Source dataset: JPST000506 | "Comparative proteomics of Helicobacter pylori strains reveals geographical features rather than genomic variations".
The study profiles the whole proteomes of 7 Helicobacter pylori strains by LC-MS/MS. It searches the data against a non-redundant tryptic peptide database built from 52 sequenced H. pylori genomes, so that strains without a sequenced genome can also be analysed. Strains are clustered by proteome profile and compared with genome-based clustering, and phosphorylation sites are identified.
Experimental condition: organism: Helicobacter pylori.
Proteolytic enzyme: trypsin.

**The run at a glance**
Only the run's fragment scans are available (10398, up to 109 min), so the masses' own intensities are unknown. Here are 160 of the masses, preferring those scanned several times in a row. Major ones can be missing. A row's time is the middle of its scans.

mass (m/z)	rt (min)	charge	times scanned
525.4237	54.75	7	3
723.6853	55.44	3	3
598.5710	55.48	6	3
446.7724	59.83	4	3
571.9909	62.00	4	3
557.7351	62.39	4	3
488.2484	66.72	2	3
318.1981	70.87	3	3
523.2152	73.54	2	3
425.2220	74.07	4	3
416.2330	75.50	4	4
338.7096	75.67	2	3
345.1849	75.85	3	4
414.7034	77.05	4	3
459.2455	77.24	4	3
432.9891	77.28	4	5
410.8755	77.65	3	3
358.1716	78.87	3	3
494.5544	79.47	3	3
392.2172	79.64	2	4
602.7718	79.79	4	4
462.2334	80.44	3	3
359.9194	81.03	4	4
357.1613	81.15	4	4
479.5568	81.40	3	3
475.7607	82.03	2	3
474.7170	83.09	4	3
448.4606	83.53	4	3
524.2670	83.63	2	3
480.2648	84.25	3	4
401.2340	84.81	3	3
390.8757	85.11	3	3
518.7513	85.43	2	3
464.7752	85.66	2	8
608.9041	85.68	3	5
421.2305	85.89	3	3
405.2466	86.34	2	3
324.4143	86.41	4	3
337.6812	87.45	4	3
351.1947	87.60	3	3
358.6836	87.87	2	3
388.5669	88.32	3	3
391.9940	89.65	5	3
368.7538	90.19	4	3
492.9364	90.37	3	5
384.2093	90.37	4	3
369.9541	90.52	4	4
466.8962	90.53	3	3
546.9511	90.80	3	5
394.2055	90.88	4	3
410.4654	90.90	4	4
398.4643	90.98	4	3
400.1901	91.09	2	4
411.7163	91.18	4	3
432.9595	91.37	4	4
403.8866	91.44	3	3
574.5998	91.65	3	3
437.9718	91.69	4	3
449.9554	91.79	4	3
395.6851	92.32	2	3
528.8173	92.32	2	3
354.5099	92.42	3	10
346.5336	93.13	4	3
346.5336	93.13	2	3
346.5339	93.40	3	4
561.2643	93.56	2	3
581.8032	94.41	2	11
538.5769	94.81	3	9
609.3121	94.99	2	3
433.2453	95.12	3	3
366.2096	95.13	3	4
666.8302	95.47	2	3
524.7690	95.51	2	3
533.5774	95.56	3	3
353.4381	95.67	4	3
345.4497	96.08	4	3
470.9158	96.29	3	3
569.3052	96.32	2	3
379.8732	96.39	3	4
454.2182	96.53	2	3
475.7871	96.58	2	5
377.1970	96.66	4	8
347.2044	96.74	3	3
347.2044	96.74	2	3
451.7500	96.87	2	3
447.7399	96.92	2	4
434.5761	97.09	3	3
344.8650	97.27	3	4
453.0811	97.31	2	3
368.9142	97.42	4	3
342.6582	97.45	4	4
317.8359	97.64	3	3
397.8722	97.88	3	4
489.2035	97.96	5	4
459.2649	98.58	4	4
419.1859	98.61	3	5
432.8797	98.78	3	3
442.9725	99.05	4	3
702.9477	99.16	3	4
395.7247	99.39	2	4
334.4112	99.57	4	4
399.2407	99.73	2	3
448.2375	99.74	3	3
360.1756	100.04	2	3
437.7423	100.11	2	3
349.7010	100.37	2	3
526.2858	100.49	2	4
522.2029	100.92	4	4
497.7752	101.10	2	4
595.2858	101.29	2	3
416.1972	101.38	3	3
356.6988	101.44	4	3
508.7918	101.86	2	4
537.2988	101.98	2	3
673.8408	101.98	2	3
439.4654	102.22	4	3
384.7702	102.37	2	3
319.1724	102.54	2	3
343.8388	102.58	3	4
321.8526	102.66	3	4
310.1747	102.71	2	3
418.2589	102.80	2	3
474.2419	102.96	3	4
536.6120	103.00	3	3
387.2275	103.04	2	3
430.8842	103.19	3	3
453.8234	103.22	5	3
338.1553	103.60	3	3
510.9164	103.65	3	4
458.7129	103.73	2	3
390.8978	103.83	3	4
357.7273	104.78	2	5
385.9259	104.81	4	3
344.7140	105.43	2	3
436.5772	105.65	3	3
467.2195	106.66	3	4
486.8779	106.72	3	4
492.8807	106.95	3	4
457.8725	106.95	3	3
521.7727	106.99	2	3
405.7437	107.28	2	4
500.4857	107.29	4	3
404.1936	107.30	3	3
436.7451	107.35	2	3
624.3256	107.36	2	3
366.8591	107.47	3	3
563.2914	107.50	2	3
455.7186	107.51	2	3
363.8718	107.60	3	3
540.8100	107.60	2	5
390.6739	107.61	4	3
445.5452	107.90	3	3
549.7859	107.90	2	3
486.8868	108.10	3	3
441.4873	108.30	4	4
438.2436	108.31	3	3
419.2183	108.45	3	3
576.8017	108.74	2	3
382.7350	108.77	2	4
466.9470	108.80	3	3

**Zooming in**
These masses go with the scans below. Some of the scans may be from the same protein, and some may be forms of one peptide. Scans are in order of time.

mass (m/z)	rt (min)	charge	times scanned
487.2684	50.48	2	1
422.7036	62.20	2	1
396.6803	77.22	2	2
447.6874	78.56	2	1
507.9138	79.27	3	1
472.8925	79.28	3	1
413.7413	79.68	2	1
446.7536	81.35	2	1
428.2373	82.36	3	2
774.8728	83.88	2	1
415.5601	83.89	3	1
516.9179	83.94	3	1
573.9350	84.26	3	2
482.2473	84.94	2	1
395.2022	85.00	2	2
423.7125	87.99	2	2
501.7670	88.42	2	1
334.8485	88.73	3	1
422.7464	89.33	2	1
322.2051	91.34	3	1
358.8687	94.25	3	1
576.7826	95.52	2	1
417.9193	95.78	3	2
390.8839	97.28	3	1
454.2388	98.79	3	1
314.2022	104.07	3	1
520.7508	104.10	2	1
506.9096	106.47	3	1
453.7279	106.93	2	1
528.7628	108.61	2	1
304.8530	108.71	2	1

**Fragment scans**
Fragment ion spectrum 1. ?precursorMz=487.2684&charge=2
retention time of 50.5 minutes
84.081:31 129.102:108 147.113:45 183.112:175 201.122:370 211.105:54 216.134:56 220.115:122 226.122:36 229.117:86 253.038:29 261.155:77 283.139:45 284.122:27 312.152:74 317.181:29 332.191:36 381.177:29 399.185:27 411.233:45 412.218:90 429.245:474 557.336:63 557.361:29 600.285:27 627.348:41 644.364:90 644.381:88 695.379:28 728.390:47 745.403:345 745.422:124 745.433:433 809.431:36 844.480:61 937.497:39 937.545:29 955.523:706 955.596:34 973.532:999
Assigned peaks: 147.113: y1 | 261.155: y2 | 332.191: y3 | 429.245: y4 | 557.336: y5 | 644.364: y6 | 745.422: y7 | 844.480: y8 | 229.117: b2 | 129.102: y1-18 | 411.233: y4-18 | 412.218: y4-17 | 627.348: y6-17 | 728.390: y7-17 | 211.105: b2-18 | 312.152: b3-18 | 399.185: b4-18 | 695.379: b7-18 | 201.122: a2 | 973.532: precursor | 283.139: int. PAN | 317.181: int. TSK | 84.081: immonium K-17
Peptide call: EVTSKPANK (99%)
From: Urease subunit beta (ureB, P69996)

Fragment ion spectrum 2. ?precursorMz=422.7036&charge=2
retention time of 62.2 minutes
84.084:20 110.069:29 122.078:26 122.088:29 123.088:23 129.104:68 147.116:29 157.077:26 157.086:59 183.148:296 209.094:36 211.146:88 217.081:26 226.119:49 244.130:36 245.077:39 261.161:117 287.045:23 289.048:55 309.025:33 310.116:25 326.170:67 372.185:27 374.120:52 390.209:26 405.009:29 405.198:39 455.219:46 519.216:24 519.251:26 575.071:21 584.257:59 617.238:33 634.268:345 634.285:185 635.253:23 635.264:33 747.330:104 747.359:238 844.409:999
Assigned peaks: 147.116: y1 | 261.161: y2 | 390.209: y3 | 519.251: y4 | 634.268: y5 | 747.359: y6 | 211.146: b2 | 326.170: b3 | 455.219: b4 | 584.257: b5 | 129.104: y1-18 | 244.130: y2-17 | 372.185: y3-18 | 617.238: y5-17 | 183.148: a2 | 844.409: precursor | 217.081: int. DE-28 | 245.077: int. DE | 374.120: int. DEE | 84.084: immonium K-17 | 635.264: y5 iso1
Peptide call: PIDEENK (99%)
From: Lon protease (lon, P55995)

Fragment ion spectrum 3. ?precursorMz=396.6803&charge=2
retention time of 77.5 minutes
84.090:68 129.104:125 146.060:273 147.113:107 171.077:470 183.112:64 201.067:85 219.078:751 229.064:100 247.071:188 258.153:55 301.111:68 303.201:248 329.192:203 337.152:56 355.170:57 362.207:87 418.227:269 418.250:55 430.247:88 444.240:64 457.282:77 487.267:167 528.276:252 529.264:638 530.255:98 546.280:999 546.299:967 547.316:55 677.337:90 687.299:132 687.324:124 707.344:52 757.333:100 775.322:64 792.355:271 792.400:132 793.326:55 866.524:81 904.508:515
Assigned peaks: 147.113: y1 | 303.201: y3 | 418.227: y4 | 546.280: y5 | 677.337: y6 | 247.071: b2 | 129.104: y1-18 | 528.276: y5-18 | 529.264: y5-17 | 229.064: b2-18 | 219.078: a2 | 792.355: precursor | 301.111: int. QDG
Peptide call: DMQDGVK (99%)
From: Urease subunit beta (ureB, P69996)

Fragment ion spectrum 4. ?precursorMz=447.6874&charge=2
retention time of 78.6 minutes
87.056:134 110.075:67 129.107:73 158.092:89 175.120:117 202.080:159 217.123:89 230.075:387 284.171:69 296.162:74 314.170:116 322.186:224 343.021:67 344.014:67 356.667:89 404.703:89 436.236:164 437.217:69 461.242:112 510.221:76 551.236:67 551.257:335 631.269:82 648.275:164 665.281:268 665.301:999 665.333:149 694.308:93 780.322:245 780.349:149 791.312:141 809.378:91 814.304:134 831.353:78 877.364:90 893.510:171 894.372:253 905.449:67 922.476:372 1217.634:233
Assigned peaks: 175.120: y1 | 322.186: y2 | 436.236: y3 | 551.257: y4 | 665.301: y5 | 780.322: y6 | 230.075: b2 | 158.092: y1-17 | 648.275: y5-17 | 87.056: a1 | 202.080: a2 | 894.372: precursor
Peptide call: [Carbamidomethyl]-GDNDNFR (80%) or GD[Carbamidomethyl]NDNFR (5%)
From: Urease subunit beta (ureB, P69996)

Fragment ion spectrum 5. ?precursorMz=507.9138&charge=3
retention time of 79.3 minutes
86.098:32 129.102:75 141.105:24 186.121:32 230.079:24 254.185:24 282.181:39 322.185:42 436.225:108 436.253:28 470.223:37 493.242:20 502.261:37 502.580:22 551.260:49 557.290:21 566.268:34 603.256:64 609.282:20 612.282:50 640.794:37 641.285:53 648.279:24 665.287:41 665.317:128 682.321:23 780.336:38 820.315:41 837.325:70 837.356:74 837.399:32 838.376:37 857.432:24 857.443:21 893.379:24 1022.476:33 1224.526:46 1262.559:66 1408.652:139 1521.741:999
Assigned peaks: 322.185: y2 | 436.225: y3 | 551.260: y4 | 665.287: y5 | 780.336: y6 | 837.356: y7 | 612.282: y10(2+) | 557.290: b4 | 857.432: b7 | 648.279: y5-17 | 820.315: y7-17 | 603.256: y10-18(2+) | 282.181: b2-17 | 141.105: b2-18(2+) | 665.317: b11-18(2+) | 1521.741: precursor | 86.098: immonium L/I
Peptide call: [Carbamidomethyl]-LKEEKGDNDNFR (60%) or LK[Carbamidomethyl]EEKGDNDNFR (10%)
From: Urease subunit beta (ureB, P69996), if the peptide is right

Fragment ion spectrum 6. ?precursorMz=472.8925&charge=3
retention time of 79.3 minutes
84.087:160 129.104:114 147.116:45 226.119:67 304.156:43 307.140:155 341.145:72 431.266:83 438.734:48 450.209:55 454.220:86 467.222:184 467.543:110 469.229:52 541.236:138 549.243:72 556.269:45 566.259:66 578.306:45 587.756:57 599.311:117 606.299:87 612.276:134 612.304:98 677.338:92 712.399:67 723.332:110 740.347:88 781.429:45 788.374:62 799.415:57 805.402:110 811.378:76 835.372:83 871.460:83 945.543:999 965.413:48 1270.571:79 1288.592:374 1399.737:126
Assigned peaks: 147.116: y1 | 307.140: y2 | 454.220: y3 | 541.236: y4 | 612.276: y5 | 740.347: y6 | 811.378: y7 | 1288.592: y11 | 469.229: b4 | 606.299: b5 | 677.338: b6 | 805.402: b7 | 438.734: b8(2+) | 1270.571: b11 | 129.104: y1-18 | 723.332: y6-17 | 587.756: y10-17(2+) | 226.119: b4-18(2+) | 788.374: b7-17 | 578.306: a5 | 467.222: precursor-17(3+) | 341.145: int. PQD | 549.243: int. PQDHA
Peptide call: KPQDHAQASFC[Carbamidomethyl]K (99%)
From: Methionyl-tRNA formyltransferase (fmt, A0A1Q9JC29)

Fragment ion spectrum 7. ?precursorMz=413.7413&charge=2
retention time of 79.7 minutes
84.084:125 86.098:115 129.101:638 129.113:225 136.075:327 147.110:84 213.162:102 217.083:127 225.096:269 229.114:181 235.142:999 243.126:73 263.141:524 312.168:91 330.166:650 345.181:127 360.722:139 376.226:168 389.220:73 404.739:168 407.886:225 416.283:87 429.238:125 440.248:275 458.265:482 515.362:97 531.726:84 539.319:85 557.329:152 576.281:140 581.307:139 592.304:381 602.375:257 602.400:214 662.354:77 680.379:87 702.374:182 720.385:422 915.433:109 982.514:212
Assigned peaks: 147.110: y1 | 416.283: y4 | 515.362: y5 | 602.375: y6 | 225.096: b2 | 581.307: b6 | 680.379: b7 | 129.101: y1-18 | 662.354: b7-18 | 404.739: precursor-18(2+) | 86.098: immonium L/I
Peptide call: SHSVGLVK (99%)
From: a variant or close relative of Deoxyuridine 5'-triphosphate nucleotidohydrolase (dut, O25536)

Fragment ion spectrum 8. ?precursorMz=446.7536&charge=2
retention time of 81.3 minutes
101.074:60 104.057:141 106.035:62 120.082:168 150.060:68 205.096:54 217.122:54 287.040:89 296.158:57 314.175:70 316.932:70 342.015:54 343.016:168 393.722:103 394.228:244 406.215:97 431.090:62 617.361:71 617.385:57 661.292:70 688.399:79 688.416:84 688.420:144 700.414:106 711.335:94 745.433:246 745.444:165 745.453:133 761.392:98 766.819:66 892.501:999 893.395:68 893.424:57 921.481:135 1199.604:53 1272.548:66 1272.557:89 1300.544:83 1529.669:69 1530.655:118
Assigned peaks: 688.416: y6 | 745.433: y7 | 205.096: b2 | 892.501: precursor | 120.082: immonium F
Peptide call: FGGGK[Carbamidomethyl]TLR (35%)
From: Urease subunit beta (ureB, P69996), if the peptide is right

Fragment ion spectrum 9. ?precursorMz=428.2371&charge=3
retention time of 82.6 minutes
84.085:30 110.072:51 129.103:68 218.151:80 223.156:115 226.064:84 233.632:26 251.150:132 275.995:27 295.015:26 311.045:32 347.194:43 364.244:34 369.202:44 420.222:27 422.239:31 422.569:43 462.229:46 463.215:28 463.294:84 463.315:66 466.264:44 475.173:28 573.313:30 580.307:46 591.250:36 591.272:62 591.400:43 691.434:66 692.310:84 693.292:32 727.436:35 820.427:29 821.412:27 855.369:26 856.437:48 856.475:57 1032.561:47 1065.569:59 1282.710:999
Assigned peaks: 218.151: y2 | 347.194: y3 | 462.229: y4 | 591.272: y5 | 692.310: y6 | 820.427: y7 | 1032.561: y9 | 573.313: y10(2+) | 251.150: b2 | 364.244: b3 | 463.294: b4 | 591.400: b5 | 1065.569: b9 | 129.103: y1-18 | 223.156: a2 | 422.239: precursor-18(3+) | 422.569: precursor-17(3+) | 1282.710: precursor | 475.173: int. TEDE | 110.072: immonium H
Peptide call: HILVKTEDEAK (99%)
From: Putative peptidyl-prolyl cis-trans isomerase HP_0175 (HP_0175, P56112) (or a close relative)

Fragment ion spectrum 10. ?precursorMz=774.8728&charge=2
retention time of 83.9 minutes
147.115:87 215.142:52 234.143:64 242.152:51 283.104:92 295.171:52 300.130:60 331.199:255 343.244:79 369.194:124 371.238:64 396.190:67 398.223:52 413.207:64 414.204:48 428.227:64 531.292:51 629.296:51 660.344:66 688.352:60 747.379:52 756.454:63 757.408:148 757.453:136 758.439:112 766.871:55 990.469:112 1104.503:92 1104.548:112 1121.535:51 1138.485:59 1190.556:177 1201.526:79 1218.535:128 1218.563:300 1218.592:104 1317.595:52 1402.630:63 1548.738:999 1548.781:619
Assigned peaks: 147.115: y1 | 234.143: y2 | 331.199: y3 | 215.142: b2 | 371.238: b3 | 688.352: b6 | 990.469: b9 | 1104.503: b10 | 1218.563: b11 | 1402.630: b13 | 428.227: y4-17 | 629.296: y6-17 | 1317.595: y12-17 | 1201.526: b11-17 | 343.244: a3 | 660.344: a6 | 1190.556: a11 | 1548.738: precursor
Peptide call: TLREGMSQSNNPSK (99%)
From: Urease subunit beta (ureB, P69996)

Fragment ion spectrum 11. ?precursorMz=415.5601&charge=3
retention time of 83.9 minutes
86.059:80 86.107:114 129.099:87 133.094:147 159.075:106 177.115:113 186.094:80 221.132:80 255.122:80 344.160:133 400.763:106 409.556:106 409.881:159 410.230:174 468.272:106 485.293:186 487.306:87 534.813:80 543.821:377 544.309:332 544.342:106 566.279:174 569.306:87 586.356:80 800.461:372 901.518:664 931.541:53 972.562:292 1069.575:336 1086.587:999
Assigned peaks: 485.293: y4 | 586.356: y5 | 800.461: y7 | 901.518: y8 | 972.562: y9 | 1086.587: y10 | 543.821: y10(2+) | 159.075: b2 | 344.160: b4 | 468.272: y4-17 | 569.306: y5-17 | 1069.575: y10-17 | 534.813: y10-18(2+) | 409.556: precursor-18(3+) | 409.881: precursor-17(3+)
Peptide call: GTNATTITPGRR (99%)
From: Urease subunit beta (ureB, P69996)

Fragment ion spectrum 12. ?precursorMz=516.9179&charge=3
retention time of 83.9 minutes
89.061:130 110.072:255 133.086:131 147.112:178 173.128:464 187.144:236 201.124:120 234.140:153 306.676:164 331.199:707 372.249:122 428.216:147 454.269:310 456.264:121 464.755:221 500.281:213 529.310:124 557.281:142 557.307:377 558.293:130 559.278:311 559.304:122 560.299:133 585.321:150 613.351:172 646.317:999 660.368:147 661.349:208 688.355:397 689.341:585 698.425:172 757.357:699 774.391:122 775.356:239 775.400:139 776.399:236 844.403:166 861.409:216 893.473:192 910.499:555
The same neutral mass as scan 10, at another charge and at about the same time. Recurring here: that scan's b6, y1, y2 and y3.
Assigned peaks: 147.112: y1 | 234.140: y2 | 331.199: y3 | 559.278: y5 | 646.317: y6 | 774.391: y7 | 861.409: y8 | 500.281: b4 | 557.307: b5 | 688.355: b6 | 775.356: b7 | 428.216: y4-17 | 844.403: y8-17 | 757.357: b7-18 | 187.144: a2 | 529.310: a5 | 456.264: int. LREG
Peptide call: TLREGMSQSNNPSK (99%)
From: Urease subunit beta (ureB, P69996)

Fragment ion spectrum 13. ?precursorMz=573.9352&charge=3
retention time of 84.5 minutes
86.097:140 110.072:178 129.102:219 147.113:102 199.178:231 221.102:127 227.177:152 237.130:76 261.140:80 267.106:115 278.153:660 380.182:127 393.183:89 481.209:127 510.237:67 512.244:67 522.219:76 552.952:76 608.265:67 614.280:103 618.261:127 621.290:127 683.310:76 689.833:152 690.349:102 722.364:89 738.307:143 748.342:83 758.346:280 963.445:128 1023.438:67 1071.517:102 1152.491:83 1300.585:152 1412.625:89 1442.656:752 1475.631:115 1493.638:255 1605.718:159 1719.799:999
Assigned peaks: 147.113: y1 | 278.153: y2 | 393.183: y3 | 522.219: y4 | 621.290: y5 | 758.346: y6 | 614.280: y10(2+) | 1493.638: y12 | 227.177: b2 | 1442.656: b12 | 129.102: y1-18 | 1300.585: y11-64 | 1475.631: y12-18 | 738.307: y12-18(2+) | 199.178: a2 | 1719.799: precursor | 267.106: int. EH | 481.209: int. HVED | 86.097: immonium L/I | 110.072: immonium H
Peptide call: IIEHM[Oxidation]NAHHVEDMK (99%)
From: Heme oxygenase HugZ (hugZ, O25087)

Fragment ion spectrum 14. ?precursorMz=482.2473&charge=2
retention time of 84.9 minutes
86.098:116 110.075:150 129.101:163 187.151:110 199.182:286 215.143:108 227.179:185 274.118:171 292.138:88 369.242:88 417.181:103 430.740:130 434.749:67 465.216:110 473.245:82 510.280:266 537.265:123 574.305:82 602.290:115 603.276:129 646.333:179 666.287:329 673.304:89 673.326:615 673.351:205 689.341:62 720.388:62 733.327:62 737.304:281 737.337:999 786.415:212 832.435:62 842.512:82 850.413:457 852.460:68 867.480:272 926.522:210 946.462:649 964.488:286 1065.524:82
Assigned peaks: 537.265: y4 | 666.287: y5 | 737.337: y6 | 850.413: y7 | 227.179: b2 | 574.305: b5 | 602.290: y5-64 | 786.415: y7-64 | 832.435: y7-18 | 417.181: y7-17(2+) | 199.182: a2 | 473.245: precursor-18(2+) | 86.098: immonium L/I
Peptide call: ILAEM[Oxidation]QSR (99%)
From: HAD-IA family hydrolase (F7218_05760, A0A7K1P1K4)

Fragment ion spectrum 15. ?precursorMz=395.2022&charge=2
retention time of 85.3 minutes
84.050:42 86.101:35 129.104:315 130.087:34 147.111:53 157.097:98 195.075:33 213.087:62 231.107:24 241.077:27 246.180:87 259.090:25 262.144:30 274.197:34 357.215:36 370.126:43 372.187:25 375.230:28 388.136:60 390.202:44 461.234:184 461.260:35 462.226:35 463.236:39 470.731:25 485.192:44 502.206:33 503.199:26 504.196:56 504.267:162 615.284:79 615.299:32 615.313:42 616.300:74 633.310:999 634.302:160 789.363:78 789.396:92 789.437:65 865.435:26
Assigned peaks: 147.111: y1 | 246.180: y2 | 375.230: y3 | 504.267: y4 | 633.310: y5 | 157.097: b2 | 130.087: y1-17 | 357.215: y3-18 | 615.299: y5-18 | 129.104: a2 | 789.396: precursor | 241.077: int. EE-18 | 259.090: int. EE | 370.126: int. EEE-18 | 388.136: int. EEE
Peptide call: GVEEEVK (99%)
From: Heme oxygenase HugZ (hugZ, O25087)

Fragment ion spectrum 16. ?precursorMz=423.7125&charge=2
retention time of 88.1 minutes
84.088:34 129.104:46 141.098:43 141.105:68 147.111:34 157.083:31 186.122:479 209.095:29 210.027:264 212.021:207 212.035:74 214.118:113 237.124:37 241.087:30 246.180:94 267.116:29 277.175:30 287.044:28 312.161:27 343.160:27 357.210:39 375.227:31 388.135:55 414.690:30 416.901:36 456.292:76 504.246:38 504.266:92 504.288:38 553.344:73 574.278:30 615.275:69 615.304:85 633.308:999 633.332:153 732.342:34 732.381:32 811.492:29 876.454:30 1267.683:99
Against scan 15, this peptide measures about 57.02 Da heavier. Shared peaks include scan 15's y1, y2, y3, y4 and y5. Moved by the same mass: scan 15's b2 to 214.118.
Assigned peaks: 147.111: y1 | 246.180: y2 | 375.227: y3 | 504.266: y4 | 633.308: y5 | 732.381: y6 | 214.118: b2 | 343.160: b3 | 129.104: y1-18 | 357.210: y3-18 | 615.304: y5-18 | 186.122: a2 | 388.135: int. EEE
Peptide call: [Carbamidomethyl]-GVEEEVK (85%)
From: Heme oxygenase HugZ (hugZ, O25087)

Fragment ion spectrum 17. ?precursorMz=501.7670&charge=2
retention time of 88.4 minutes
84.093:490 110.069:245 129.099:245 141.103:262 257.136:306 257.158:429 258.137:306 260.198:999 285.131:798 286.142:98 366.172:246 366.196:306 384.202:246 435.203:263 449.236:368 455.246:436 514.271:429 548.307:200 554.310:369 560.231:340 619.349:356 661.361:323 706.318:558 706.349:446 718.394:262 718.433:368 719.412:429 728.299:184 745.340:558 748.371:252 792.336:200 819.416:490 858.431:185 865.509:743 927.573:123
Assigned peaks: 449.236: y4 | 548.307: y5 | 619.349: y6 | 718.394: y7 | 865.509: y8 | 285.131: b2 | 384.202: b3 | 455.246: b4 | 554.310: b5 | 366.196: b3-18 | 257.136: a2 | 110.069: immonium H
Peptide call: HFVAVSTNK (90%)
From: Glucose-6-phosphate isomerase (pgi, O25781)

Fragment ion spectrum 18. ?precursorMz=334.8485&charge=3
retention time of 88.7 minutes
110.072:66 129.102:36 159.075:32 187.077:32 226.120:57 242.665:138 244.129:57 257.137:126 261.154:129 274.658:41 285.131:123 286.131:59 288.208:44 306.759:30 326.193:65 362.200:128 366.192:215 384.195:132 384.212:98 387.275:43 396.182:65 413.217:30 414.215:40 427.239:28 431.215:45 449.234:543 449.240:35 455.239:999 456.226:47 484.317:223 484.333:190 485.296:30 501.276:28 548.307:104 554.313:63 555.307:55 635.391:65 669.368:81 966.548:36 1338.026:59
The same neutral mass as scan 17, at another charge and at about the same time. Shared peaks include scan 17's b2, b3, b4, b5, y4 and y5.
Assigned peaks: 261.154: y2 | 362.200: y3 | 449.234: y4 | 548.307: y5 | 274.658: y5(2+) | 285.131: b2 | 384.195: b3 | 455.239: b4 | 554.313: b5 | 129.102: y1-18 | 244.129: y2-17 | 431.215: y4-18 | 366.192: b3-18 | 257.137: a2 | 427.239: a4 | 110.072: immonium H
Peptide call: HFVAVSTNK (99%)
From: Glucose-6-phosphate isomerase (pgi, O25781)

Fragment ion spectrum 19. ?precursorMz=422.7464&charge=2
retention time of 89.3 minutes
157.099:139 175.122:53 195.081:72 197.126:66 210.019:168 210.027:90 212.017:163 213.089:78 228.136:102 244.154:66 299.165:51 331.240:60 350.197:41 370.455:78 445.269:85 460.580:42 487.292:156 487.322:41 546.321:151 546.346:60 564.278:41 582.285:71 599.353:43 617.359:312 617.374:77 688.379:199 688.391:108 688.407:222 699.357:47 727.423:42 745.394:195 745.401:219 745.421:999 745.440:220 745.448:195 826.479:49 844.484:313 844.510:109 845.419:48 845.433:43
Assigned peaks: 331.240: y3 | 445.269: y4 | 546.321: y5 | 617.359: y6 | 688.391: y7 | 745.421: y8 | 157.099: b2 | 228.136: b3 | 299.165: b4 | 599.353: y6-18 | 727.423: y8-18 | 844.484: precursor
Peptide call: VGAATNALK (99%)
From: Aspartate-semialdehyde dehydrogenase (asd, Q9ZK28)

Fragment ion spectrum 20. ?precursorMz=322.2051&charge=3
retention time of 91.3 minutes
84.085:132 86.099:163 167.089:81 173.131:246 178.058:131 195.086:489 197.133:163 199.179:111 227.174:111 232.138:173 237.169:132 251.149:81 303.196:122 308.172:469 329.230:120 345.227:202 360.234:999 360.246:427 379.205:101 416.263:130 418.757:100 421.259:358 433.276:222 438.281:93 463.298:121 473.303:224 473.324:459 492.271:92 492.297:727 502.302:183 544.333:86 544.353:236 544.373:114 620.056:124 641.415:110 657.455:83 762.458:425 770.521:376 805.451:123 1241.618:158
Assigned peaks: 360.234: y3 | 473.324: y4 | 237.169: y4(2+) | 544.353: y5 | 657.455: y6 | 329.230: y6(2+) | 770.521: y7 | 195.086: b2 | 308.172: b3 | 421.259: b4 | 492.297: b5 | 303.196: b6(2+) | 167.089: a2 | 199.179: int. II-28 | 227.174: int. II | 251.149: int. HI | 86.099: immonium L/I
Peptide call: GHIIAIGRK (98%)
From: YbhB/YbcL family Raf kinase inhibitor-like protein (HGK51_01135, A0ABD7CAT9)

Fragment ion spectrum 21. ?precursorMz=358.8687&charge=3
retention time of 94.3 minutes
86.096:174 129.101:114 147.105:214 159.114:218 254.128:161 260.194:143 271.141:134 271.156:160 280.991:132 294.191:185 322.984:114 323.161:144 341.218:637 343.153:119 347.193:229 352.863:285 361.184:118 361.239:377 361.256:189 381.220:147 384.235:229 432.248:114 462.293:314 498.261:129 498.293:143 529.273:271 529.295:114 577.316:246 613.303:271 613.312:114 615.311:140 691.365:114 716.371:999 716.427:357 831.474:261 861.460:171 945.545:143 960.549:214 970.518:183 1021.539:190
Assigned peaks: 260.194: y2 | 361.239: y3 | 462.293: y4 | 577.316: y5 | 691.365: y6 | 960.549: y8 | 271.156: b2 | 384.235: b3 | 498.293: b4 | 613.303: b5 | 129.101: y1-18 | 254.128: b2-17 | 352.863: precursor-18(3+) | 86.096: immonium L/I
Peptide call: NRLNDTTLK (99%)
From: Glucose-6-phosphate isomerase (pgi, O25781)

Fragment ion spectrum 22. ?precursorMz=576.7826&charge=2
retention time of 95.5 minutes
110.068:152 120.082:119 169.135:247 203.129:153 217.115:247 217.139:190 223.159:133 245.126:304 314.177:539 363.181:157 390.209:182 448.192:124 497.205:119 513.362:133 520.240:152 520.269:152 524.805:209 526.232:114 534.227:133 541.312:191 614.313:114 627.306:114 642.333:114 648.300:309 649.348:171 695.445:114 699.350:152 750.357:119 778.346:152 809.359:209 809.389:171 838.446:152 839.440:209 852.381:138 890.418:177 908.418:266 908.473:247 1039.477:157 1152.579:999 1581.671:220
Assigned peaks: 649.348: y5 | 809.359: y6 | 908.418: y7 | 1039.477: y8 | 520.240: y8(2+) | 245.126: b2 | 778.346: b6 | 890.418: y7-18 | 217.139: a2 | 750.357: a6 | 534.227: int. VC[Carbamidomethyl]HH | 110.068: immonium H
Peptide call: LMVC[Carbamidomethyl]HHLDK (99%)
From: Urease subunit beta (ureB, P69996)

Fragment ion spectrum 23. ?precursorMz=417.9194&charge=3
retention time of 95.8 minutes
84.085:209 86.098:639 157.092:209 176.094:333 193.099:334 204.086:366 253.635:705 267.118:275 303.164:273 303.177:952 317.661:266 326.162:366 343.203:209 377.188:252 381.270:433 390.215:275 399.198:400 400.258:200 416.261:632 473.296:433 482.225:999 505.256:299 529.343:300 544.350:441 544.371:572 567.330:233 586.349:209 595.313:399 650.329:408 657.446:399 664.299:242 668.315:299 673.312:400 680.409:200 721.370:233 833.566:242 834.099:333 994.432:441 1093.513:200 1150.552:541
Against scan 20, this peptide measures about 287.14 Da heavier. The peaks in common include scan 20's y5 and y6. Shifted by that mass: that scan's b2 to 482.225 (b4 here), b3 to 595.313 (b5 here).
Assigned peaks: 544.350: y5 | 657.446: y6 | 482.225: b4 | 595.313: b5 | 390.215: b7(2+) | 343.203: y3-17 | 86.098: immonium L/I
Peptide call: MRGHIIAIGRK (90%)
From: YbhB/YbcL family Raf kinase inhibitor-like protein (HGK51_01135, A0ABD7CAT9)

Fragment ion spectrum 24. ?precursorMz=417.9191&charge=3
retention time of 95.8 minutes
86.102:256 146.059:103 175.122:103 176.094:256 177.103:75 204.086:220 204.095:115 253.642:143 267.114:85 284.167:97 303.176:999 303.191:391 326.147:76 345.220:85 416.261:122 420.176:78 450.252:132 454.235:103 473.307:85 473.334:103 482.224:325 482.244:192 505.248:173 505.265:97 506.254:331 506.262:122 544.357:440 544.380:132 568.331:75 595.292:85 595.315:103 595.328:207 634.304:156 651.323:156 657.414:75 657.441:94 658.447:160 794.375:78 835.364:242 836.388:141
The same precursor as scan 23 and at about the same time. Shared peaks include that scan's b4, b5, y5 and y6.
Assigned peaks: 544.357: y5 | 657.441: y6 | 482.224: b4 | 595.315: b5 | 454.235: a4
Peptide call: MRGHIIAIGRK (90%)
From: YbhB/YbcL family Raf kinase inhibitor-like protein (HGK51_01135, A0ABD7CAT9)

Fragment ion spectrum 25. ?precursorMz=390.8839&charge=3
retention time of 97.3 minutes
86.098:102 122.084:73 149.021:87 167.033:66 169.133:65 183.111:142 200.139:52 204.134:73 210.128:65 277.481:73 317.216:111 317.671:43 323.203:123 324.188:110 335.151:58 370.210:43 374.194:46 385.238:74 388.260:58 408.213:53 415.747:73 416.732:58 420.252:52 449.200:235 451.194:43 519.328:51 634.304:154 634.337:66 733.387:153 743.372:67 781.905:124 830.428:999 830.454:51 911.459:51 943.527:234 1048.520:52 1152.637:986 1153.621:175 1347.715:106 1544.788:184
Assigned peaks: 335.151: y2 | 449.200: y3 | 634.304: y4 | 317.671: y4(2+) | 733.387: y5 | 830.428: y6 | 277.481: y6(3+) | 943.527: y7 | 210.128: b2-18 | 323.203: b3-18 | 324.188: b3-17 | 420.252: b4-18 | 519.328: b5-18 | 200.139: a2 | 86.098: immonium L/I
Peptide call: QVLPVK[Carbamidomethyl]NC[Carbamidomethyl]R (90%)
From: Urease subunit beta (ureB, P69996)

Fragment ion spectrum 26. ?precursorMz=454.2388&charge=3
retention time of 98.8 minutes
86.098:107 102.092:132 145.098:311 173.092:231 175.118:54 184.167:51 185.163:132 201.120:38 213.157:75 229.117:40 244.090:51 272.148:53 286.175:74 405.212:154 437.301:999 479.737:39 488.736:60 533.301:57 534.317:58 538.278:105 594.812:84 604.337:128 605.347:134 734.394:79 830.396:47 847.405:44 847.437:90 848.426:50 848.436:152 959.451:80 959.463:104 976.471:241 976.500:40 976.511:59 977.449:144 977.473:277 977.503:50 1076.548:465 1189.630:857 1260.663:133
Assigned peaks: 175.118: y1 | 405.212: y3 | 533.301: y4 | 604.337: y5 | 847.437: y7 | 976.471: y8 | 488.736: y8(2+) | 538.278: y9(2+) | 594.812: y10(2+) | 173.092: b2 | 286.175: b3 | 830.396: y7-17 | 959.451: y8-17 | 479.737: y8-18(2+) | 145.098: a2 | 86.098: immonium L/I | 848.426: y7 iso1
Peptide call: TALVENEAKTER (99%)
From: a variant or close relative of Putative peptidyl-prolyl cis-trans isomerase HP_0175 (HP_0175, P56112)

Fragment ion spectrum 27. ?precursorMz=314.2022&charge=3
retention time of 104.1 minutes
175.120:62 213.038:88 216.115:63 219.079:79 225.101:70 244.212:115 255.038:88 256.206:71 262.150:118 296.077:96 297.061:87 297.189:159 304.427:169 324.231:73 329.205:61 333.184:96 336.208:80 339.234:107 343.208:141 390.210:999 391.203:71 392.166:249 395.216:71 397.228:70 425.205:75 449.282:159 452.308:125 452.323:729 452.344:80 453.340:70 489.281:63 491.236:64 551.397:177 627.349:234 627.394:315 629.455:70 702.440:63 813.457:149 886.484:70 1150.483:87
Assigned peaks: 175.120: y1 | 262.150: y2 | 333.184: y3 | 390.210: y4 | 489.281: y5 | 339.234: b3 | 452.323: b4 | 551.397: b5 | 324.231: int. PLL
Peptide call: KPLLVGASR (99%)
From: dihydropteroate synthase (BB432_05455, A0AAX0RHX2)

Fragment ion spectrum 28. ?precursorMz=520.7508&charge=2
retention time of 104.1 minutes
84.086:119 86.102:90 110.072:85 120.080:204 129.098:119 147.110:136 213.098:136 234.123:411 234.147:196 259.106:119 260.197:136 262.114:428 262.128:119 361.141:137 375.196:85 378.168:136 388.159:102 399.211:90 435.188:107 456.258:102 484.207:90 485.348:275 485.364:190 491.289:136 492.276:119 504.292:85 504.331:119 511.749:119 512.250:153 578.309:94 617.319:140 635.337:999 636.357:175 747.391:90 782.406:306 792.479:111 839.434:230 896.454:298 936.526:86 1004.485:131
Assigned peaks: 147.110: y1 | 234.147: y2 | 491.289: y5 | 578.309: y6 | 635.337: y7 | 782.406: y8 | 839.434: y9 | 896.454: y10 | 259.106: b4 | 617.319: y7-18 | 388.159: b5-18 | 511.749: precursor-18(2+) | 512.250: precursor-17(2+) | 120.080: immonium F
Peptide call: GSGGFGSTGVSK (99%)
From: Deoxyuridine 5'-triphosphate nucleotidohydrolase (dut, O25536)

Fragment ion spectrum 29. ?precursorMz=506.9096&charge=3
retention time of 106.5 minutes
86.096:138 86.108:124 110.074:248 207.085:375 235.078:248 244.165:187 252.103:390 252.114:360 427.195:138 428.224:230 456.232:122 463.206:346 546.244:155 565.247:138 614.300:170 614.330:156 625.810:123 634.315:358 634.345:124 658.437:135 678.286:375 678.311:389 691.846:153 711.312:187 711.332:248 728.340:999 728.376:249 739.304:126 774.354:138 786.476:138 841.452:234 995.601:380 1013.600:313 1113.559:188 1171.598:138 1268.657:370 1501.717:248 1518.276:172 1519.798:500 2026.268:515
Assigned peaks: 428.224: y3 | 614.300: y4 | 728.340: y5 | 841.452: y6 | 1113.559: y9 | 634.315: y11(2+) | 252.114: b2 | 463.206: b5 | 678.286: b7 | 546.244: b10(2+) | 711.312: y5-17 | 625.810: y11-17(2+) | 235.078: b2-17 | 774.354: b8-17 | 427.195: int. PGGTN | 86.096: immonium L/I | 110.074: immonium H
Peptide call: HNPGGTNINWH[Carbamidomethyl]SK (65%) or HNPGGTNINWHSK[Carbamidomethyl] (10%)
From: Hop family outer membrane protein HopE (hopE, A0A0L0Q522), if the peptide is right

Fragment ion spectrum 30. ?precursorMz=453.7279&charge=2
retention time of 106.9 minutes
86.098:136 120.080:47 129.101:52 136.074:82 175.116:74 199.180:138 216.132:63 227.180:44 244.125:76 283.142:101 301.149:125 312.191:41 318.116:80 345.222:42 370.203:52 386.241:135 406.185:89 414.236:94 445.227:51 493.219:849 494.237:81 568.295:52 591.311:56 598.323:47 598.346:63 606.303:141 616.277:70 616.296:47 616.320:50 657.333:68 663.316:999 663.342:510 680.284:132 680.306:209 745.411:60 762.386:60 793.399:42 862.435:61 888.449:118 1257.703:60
Assigned peaks: 175.116: y1 | 406.185: y3 | 493.219: y4 | 606.303: y5 | 663.316: y6 | 762.386: y7 | 244.125: b3 | 301.149: b4 | 414.236: b5 | 318.116: y2-17 | 283.142: b4-18 | 216.132: a3 | 386.241: a5 | 445.227: precursor-17(2+) | 86.098: immonium L/I
Peptide call: SGVGISAC[Carbamidomethyl]R (90%)
From: DUF374 domain-containing protein (HPATCC43504_01474, A0AAD1DCL4)

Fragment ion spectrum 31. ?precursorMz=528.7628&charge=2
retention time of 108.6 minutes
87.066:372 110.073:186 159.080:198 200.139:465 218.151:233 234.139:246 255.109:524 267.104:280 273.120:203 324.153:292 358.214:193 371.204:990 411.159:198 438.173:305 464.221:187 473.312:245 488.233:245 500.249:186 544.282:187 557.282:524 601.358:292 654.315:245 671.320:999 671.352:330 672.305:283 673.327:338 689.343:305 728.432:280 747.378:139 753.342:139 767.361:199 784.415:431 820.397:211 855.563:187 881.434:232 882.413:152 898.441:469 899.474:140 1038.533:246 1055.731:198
Assigned peaks: 234.139: y2 | 371.204: y3 | 557.282: y4 | 671.320: y5 | 784.415: y6 | 898.441: y7 | 159.080: b2 | 273.120: b3 | 500.249: b5 | 654.315: y5-17 | 767.361: y6-17 | 881.434: y7-17 | 255.109: b3-18 | 110.073: immonium H
Peptide call: GTNINWHSK (99%)
From: Hop family outer membrane protein HopE (hopE, A0A0L0Q522)

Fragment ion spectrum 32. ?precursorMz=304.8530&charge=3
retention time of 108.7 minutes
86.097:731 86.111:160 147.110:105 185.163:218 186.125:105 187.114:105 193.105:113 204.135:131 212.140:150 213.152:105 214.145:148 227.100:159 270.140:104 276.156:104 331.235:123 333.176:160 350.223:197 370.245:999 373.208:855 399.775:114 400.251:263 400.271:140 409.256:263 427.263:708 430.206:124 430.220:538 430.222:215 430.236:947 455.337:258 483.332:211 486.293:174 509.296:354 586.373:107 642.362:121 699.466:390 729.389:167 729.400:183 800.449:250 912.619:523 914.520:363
Assigned peaks: 147.110: y1 | 276.156: y2 | 373.208: y3 | 187.114: y3(2+) | 430.236: y4 | 400.251: y7(2+) | 370.245: b3 | 483.332: b4 | 455.337: a4 | 427.263: int. QKIG | 86.097: immonium L/I
Peptide call: LQKIGPEK (80%) or LKANPLEK (15%)
From: dihydropteroate synthase (BB432_05455, A0AAX0RHX2), if the peptide is right

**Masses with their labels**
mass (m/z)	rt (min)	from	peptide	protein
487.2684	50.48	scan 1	EVTSKPANK	ureB
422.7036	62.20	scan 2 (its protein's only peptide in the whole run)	PIDEENK	lon (rests on one peptide)
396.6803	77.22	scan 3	DMQDGVK	ureB
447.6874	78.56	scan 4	[Carbamidomethyl]-GDNDNFR (site uncertain)	ureB
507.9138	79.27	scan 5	[Carbamidomethyl]-LKEEKGDNDNFR (uncertain)	ureB, if the peptide is right
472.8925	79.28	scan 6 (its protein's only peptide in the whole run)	KPQDHAQASFC[Carbamidomethyl]K	fmt (rests on one peptide)
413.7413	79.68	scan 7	SHSVGLVK	a variant or close relative of dut
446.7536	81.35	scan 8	FGGGK[Carbamidomethyl]TLR (only a guess)	ureB, if the peptide is right
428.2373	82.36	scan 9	HILVKTEDEAK	HP_0175 (or a close relative)
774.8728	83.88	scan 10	TLREGMSQSNNPSK	ureB
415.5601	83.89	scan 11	GTNATTITPGRR	ureB
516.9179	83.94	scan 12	TLREGMSQSNNPSK	ureB
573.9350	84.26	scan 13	IIEHM[Oxidation]NAHHVEDMK	hugZ
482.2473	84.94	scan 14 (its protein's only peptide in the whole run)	ILAEM[Oxidation]QSR	HAD-IA family hydrolase (A0A7K1P1K4) (rests on one peptide)
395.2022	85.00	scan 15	GVEEEVK	hugZ
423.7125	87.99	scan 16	[Carbamidomethyl]-GVEEEVK	hugZ
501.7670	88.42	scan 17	HFVAVSTNK	pgi
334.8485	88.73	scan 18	HFVAVSTNK	pgi
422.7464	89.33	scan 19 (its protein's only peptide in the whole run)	VGAATNALK	asd (rests on one peptide)
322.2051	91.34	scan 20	GHIIAIGRK	YbhB/YbcL family Raf kinase inhibitor-like protein (A0ABD7CAT9)
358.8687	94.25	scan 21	NRLNDTTLK	pgi
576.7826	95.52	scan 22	LMVC[Carbamidomethyl]HHLDK	ureB
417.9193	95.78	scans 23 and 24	MRGHIIAIGRK	YbhB/YbcL family Raf kinase inhibitor-like protein (A0ABD7CAT9)
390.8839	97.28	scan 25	QVLPVK[Carbamidomethyl]NC[Carbamidomethyl]R	ureB
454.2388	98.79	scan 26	TALVENEAKTER	a variant or close relative of HP_0175
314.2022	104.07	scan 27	KPLLVGASR	dihydropteroate synthase (A0AAX0RHX2)
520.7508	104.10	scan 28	GSGGFGSTGVSK	dut
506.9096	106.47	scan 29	HNPGGTNINWH[Carbamidomethyl]SK (uncertain)	hopE, if the peptide is right
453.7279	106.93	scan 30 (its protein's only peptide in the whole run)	SGVGISAC[Carbamidomethyl]R	DUF374 domain-containing protein (A0AAD1DCL4) (rests on one peptide)
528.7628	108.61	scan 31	GTNINWHSK	hopE
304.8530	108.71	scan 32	LQKIGPEK (uncertain)	dihydropteroate synthase (A0AAX0RHX2), if the peptide is right

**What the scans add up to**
- Scans 1, 3, 4, 10, 11, 12, 22 and 25: 7 peptides of Urease subunit beta (ureB, P69996). These scans cover residues 50-63, 103-109, 166-177, 318-326, 395-401, 512-520 and 551-559 of its 569 residues. Scans 5 and 8 may belong here too.
- Scans 7 and 28: 2 peptides of Deoxyuridine 5'-triphosphate nucleotidohydrolase (dut, O25536) or of its close relatives.
- Scans 9 and 26: 2 peptides of Putative peptidyl-prolyl cis-trans isomerase HP_0175 (HP_0175, P56112) or of its close relatives.
- Scans 13, 15 and 16: 2 peptides of Heme oxygenase HugZ (hugZ, O25087). These scans cover residues 5-18 and 86-92 of its 251 residues.
- Scans 17, 18 and 21: 2 peptides of Glucose-6-phosphate isomerase (pgi, O25781). These scans cover residues 51-59 and 235-243 of its 545 residues.
- Scans 20, 23 and 24: 2 peptides of YbhB/YbcL family Raf kinase inhibitor-like protein (HGK51_01135, A0ABD7CAT9). These scans cover residues 163-173 of its 183 residues.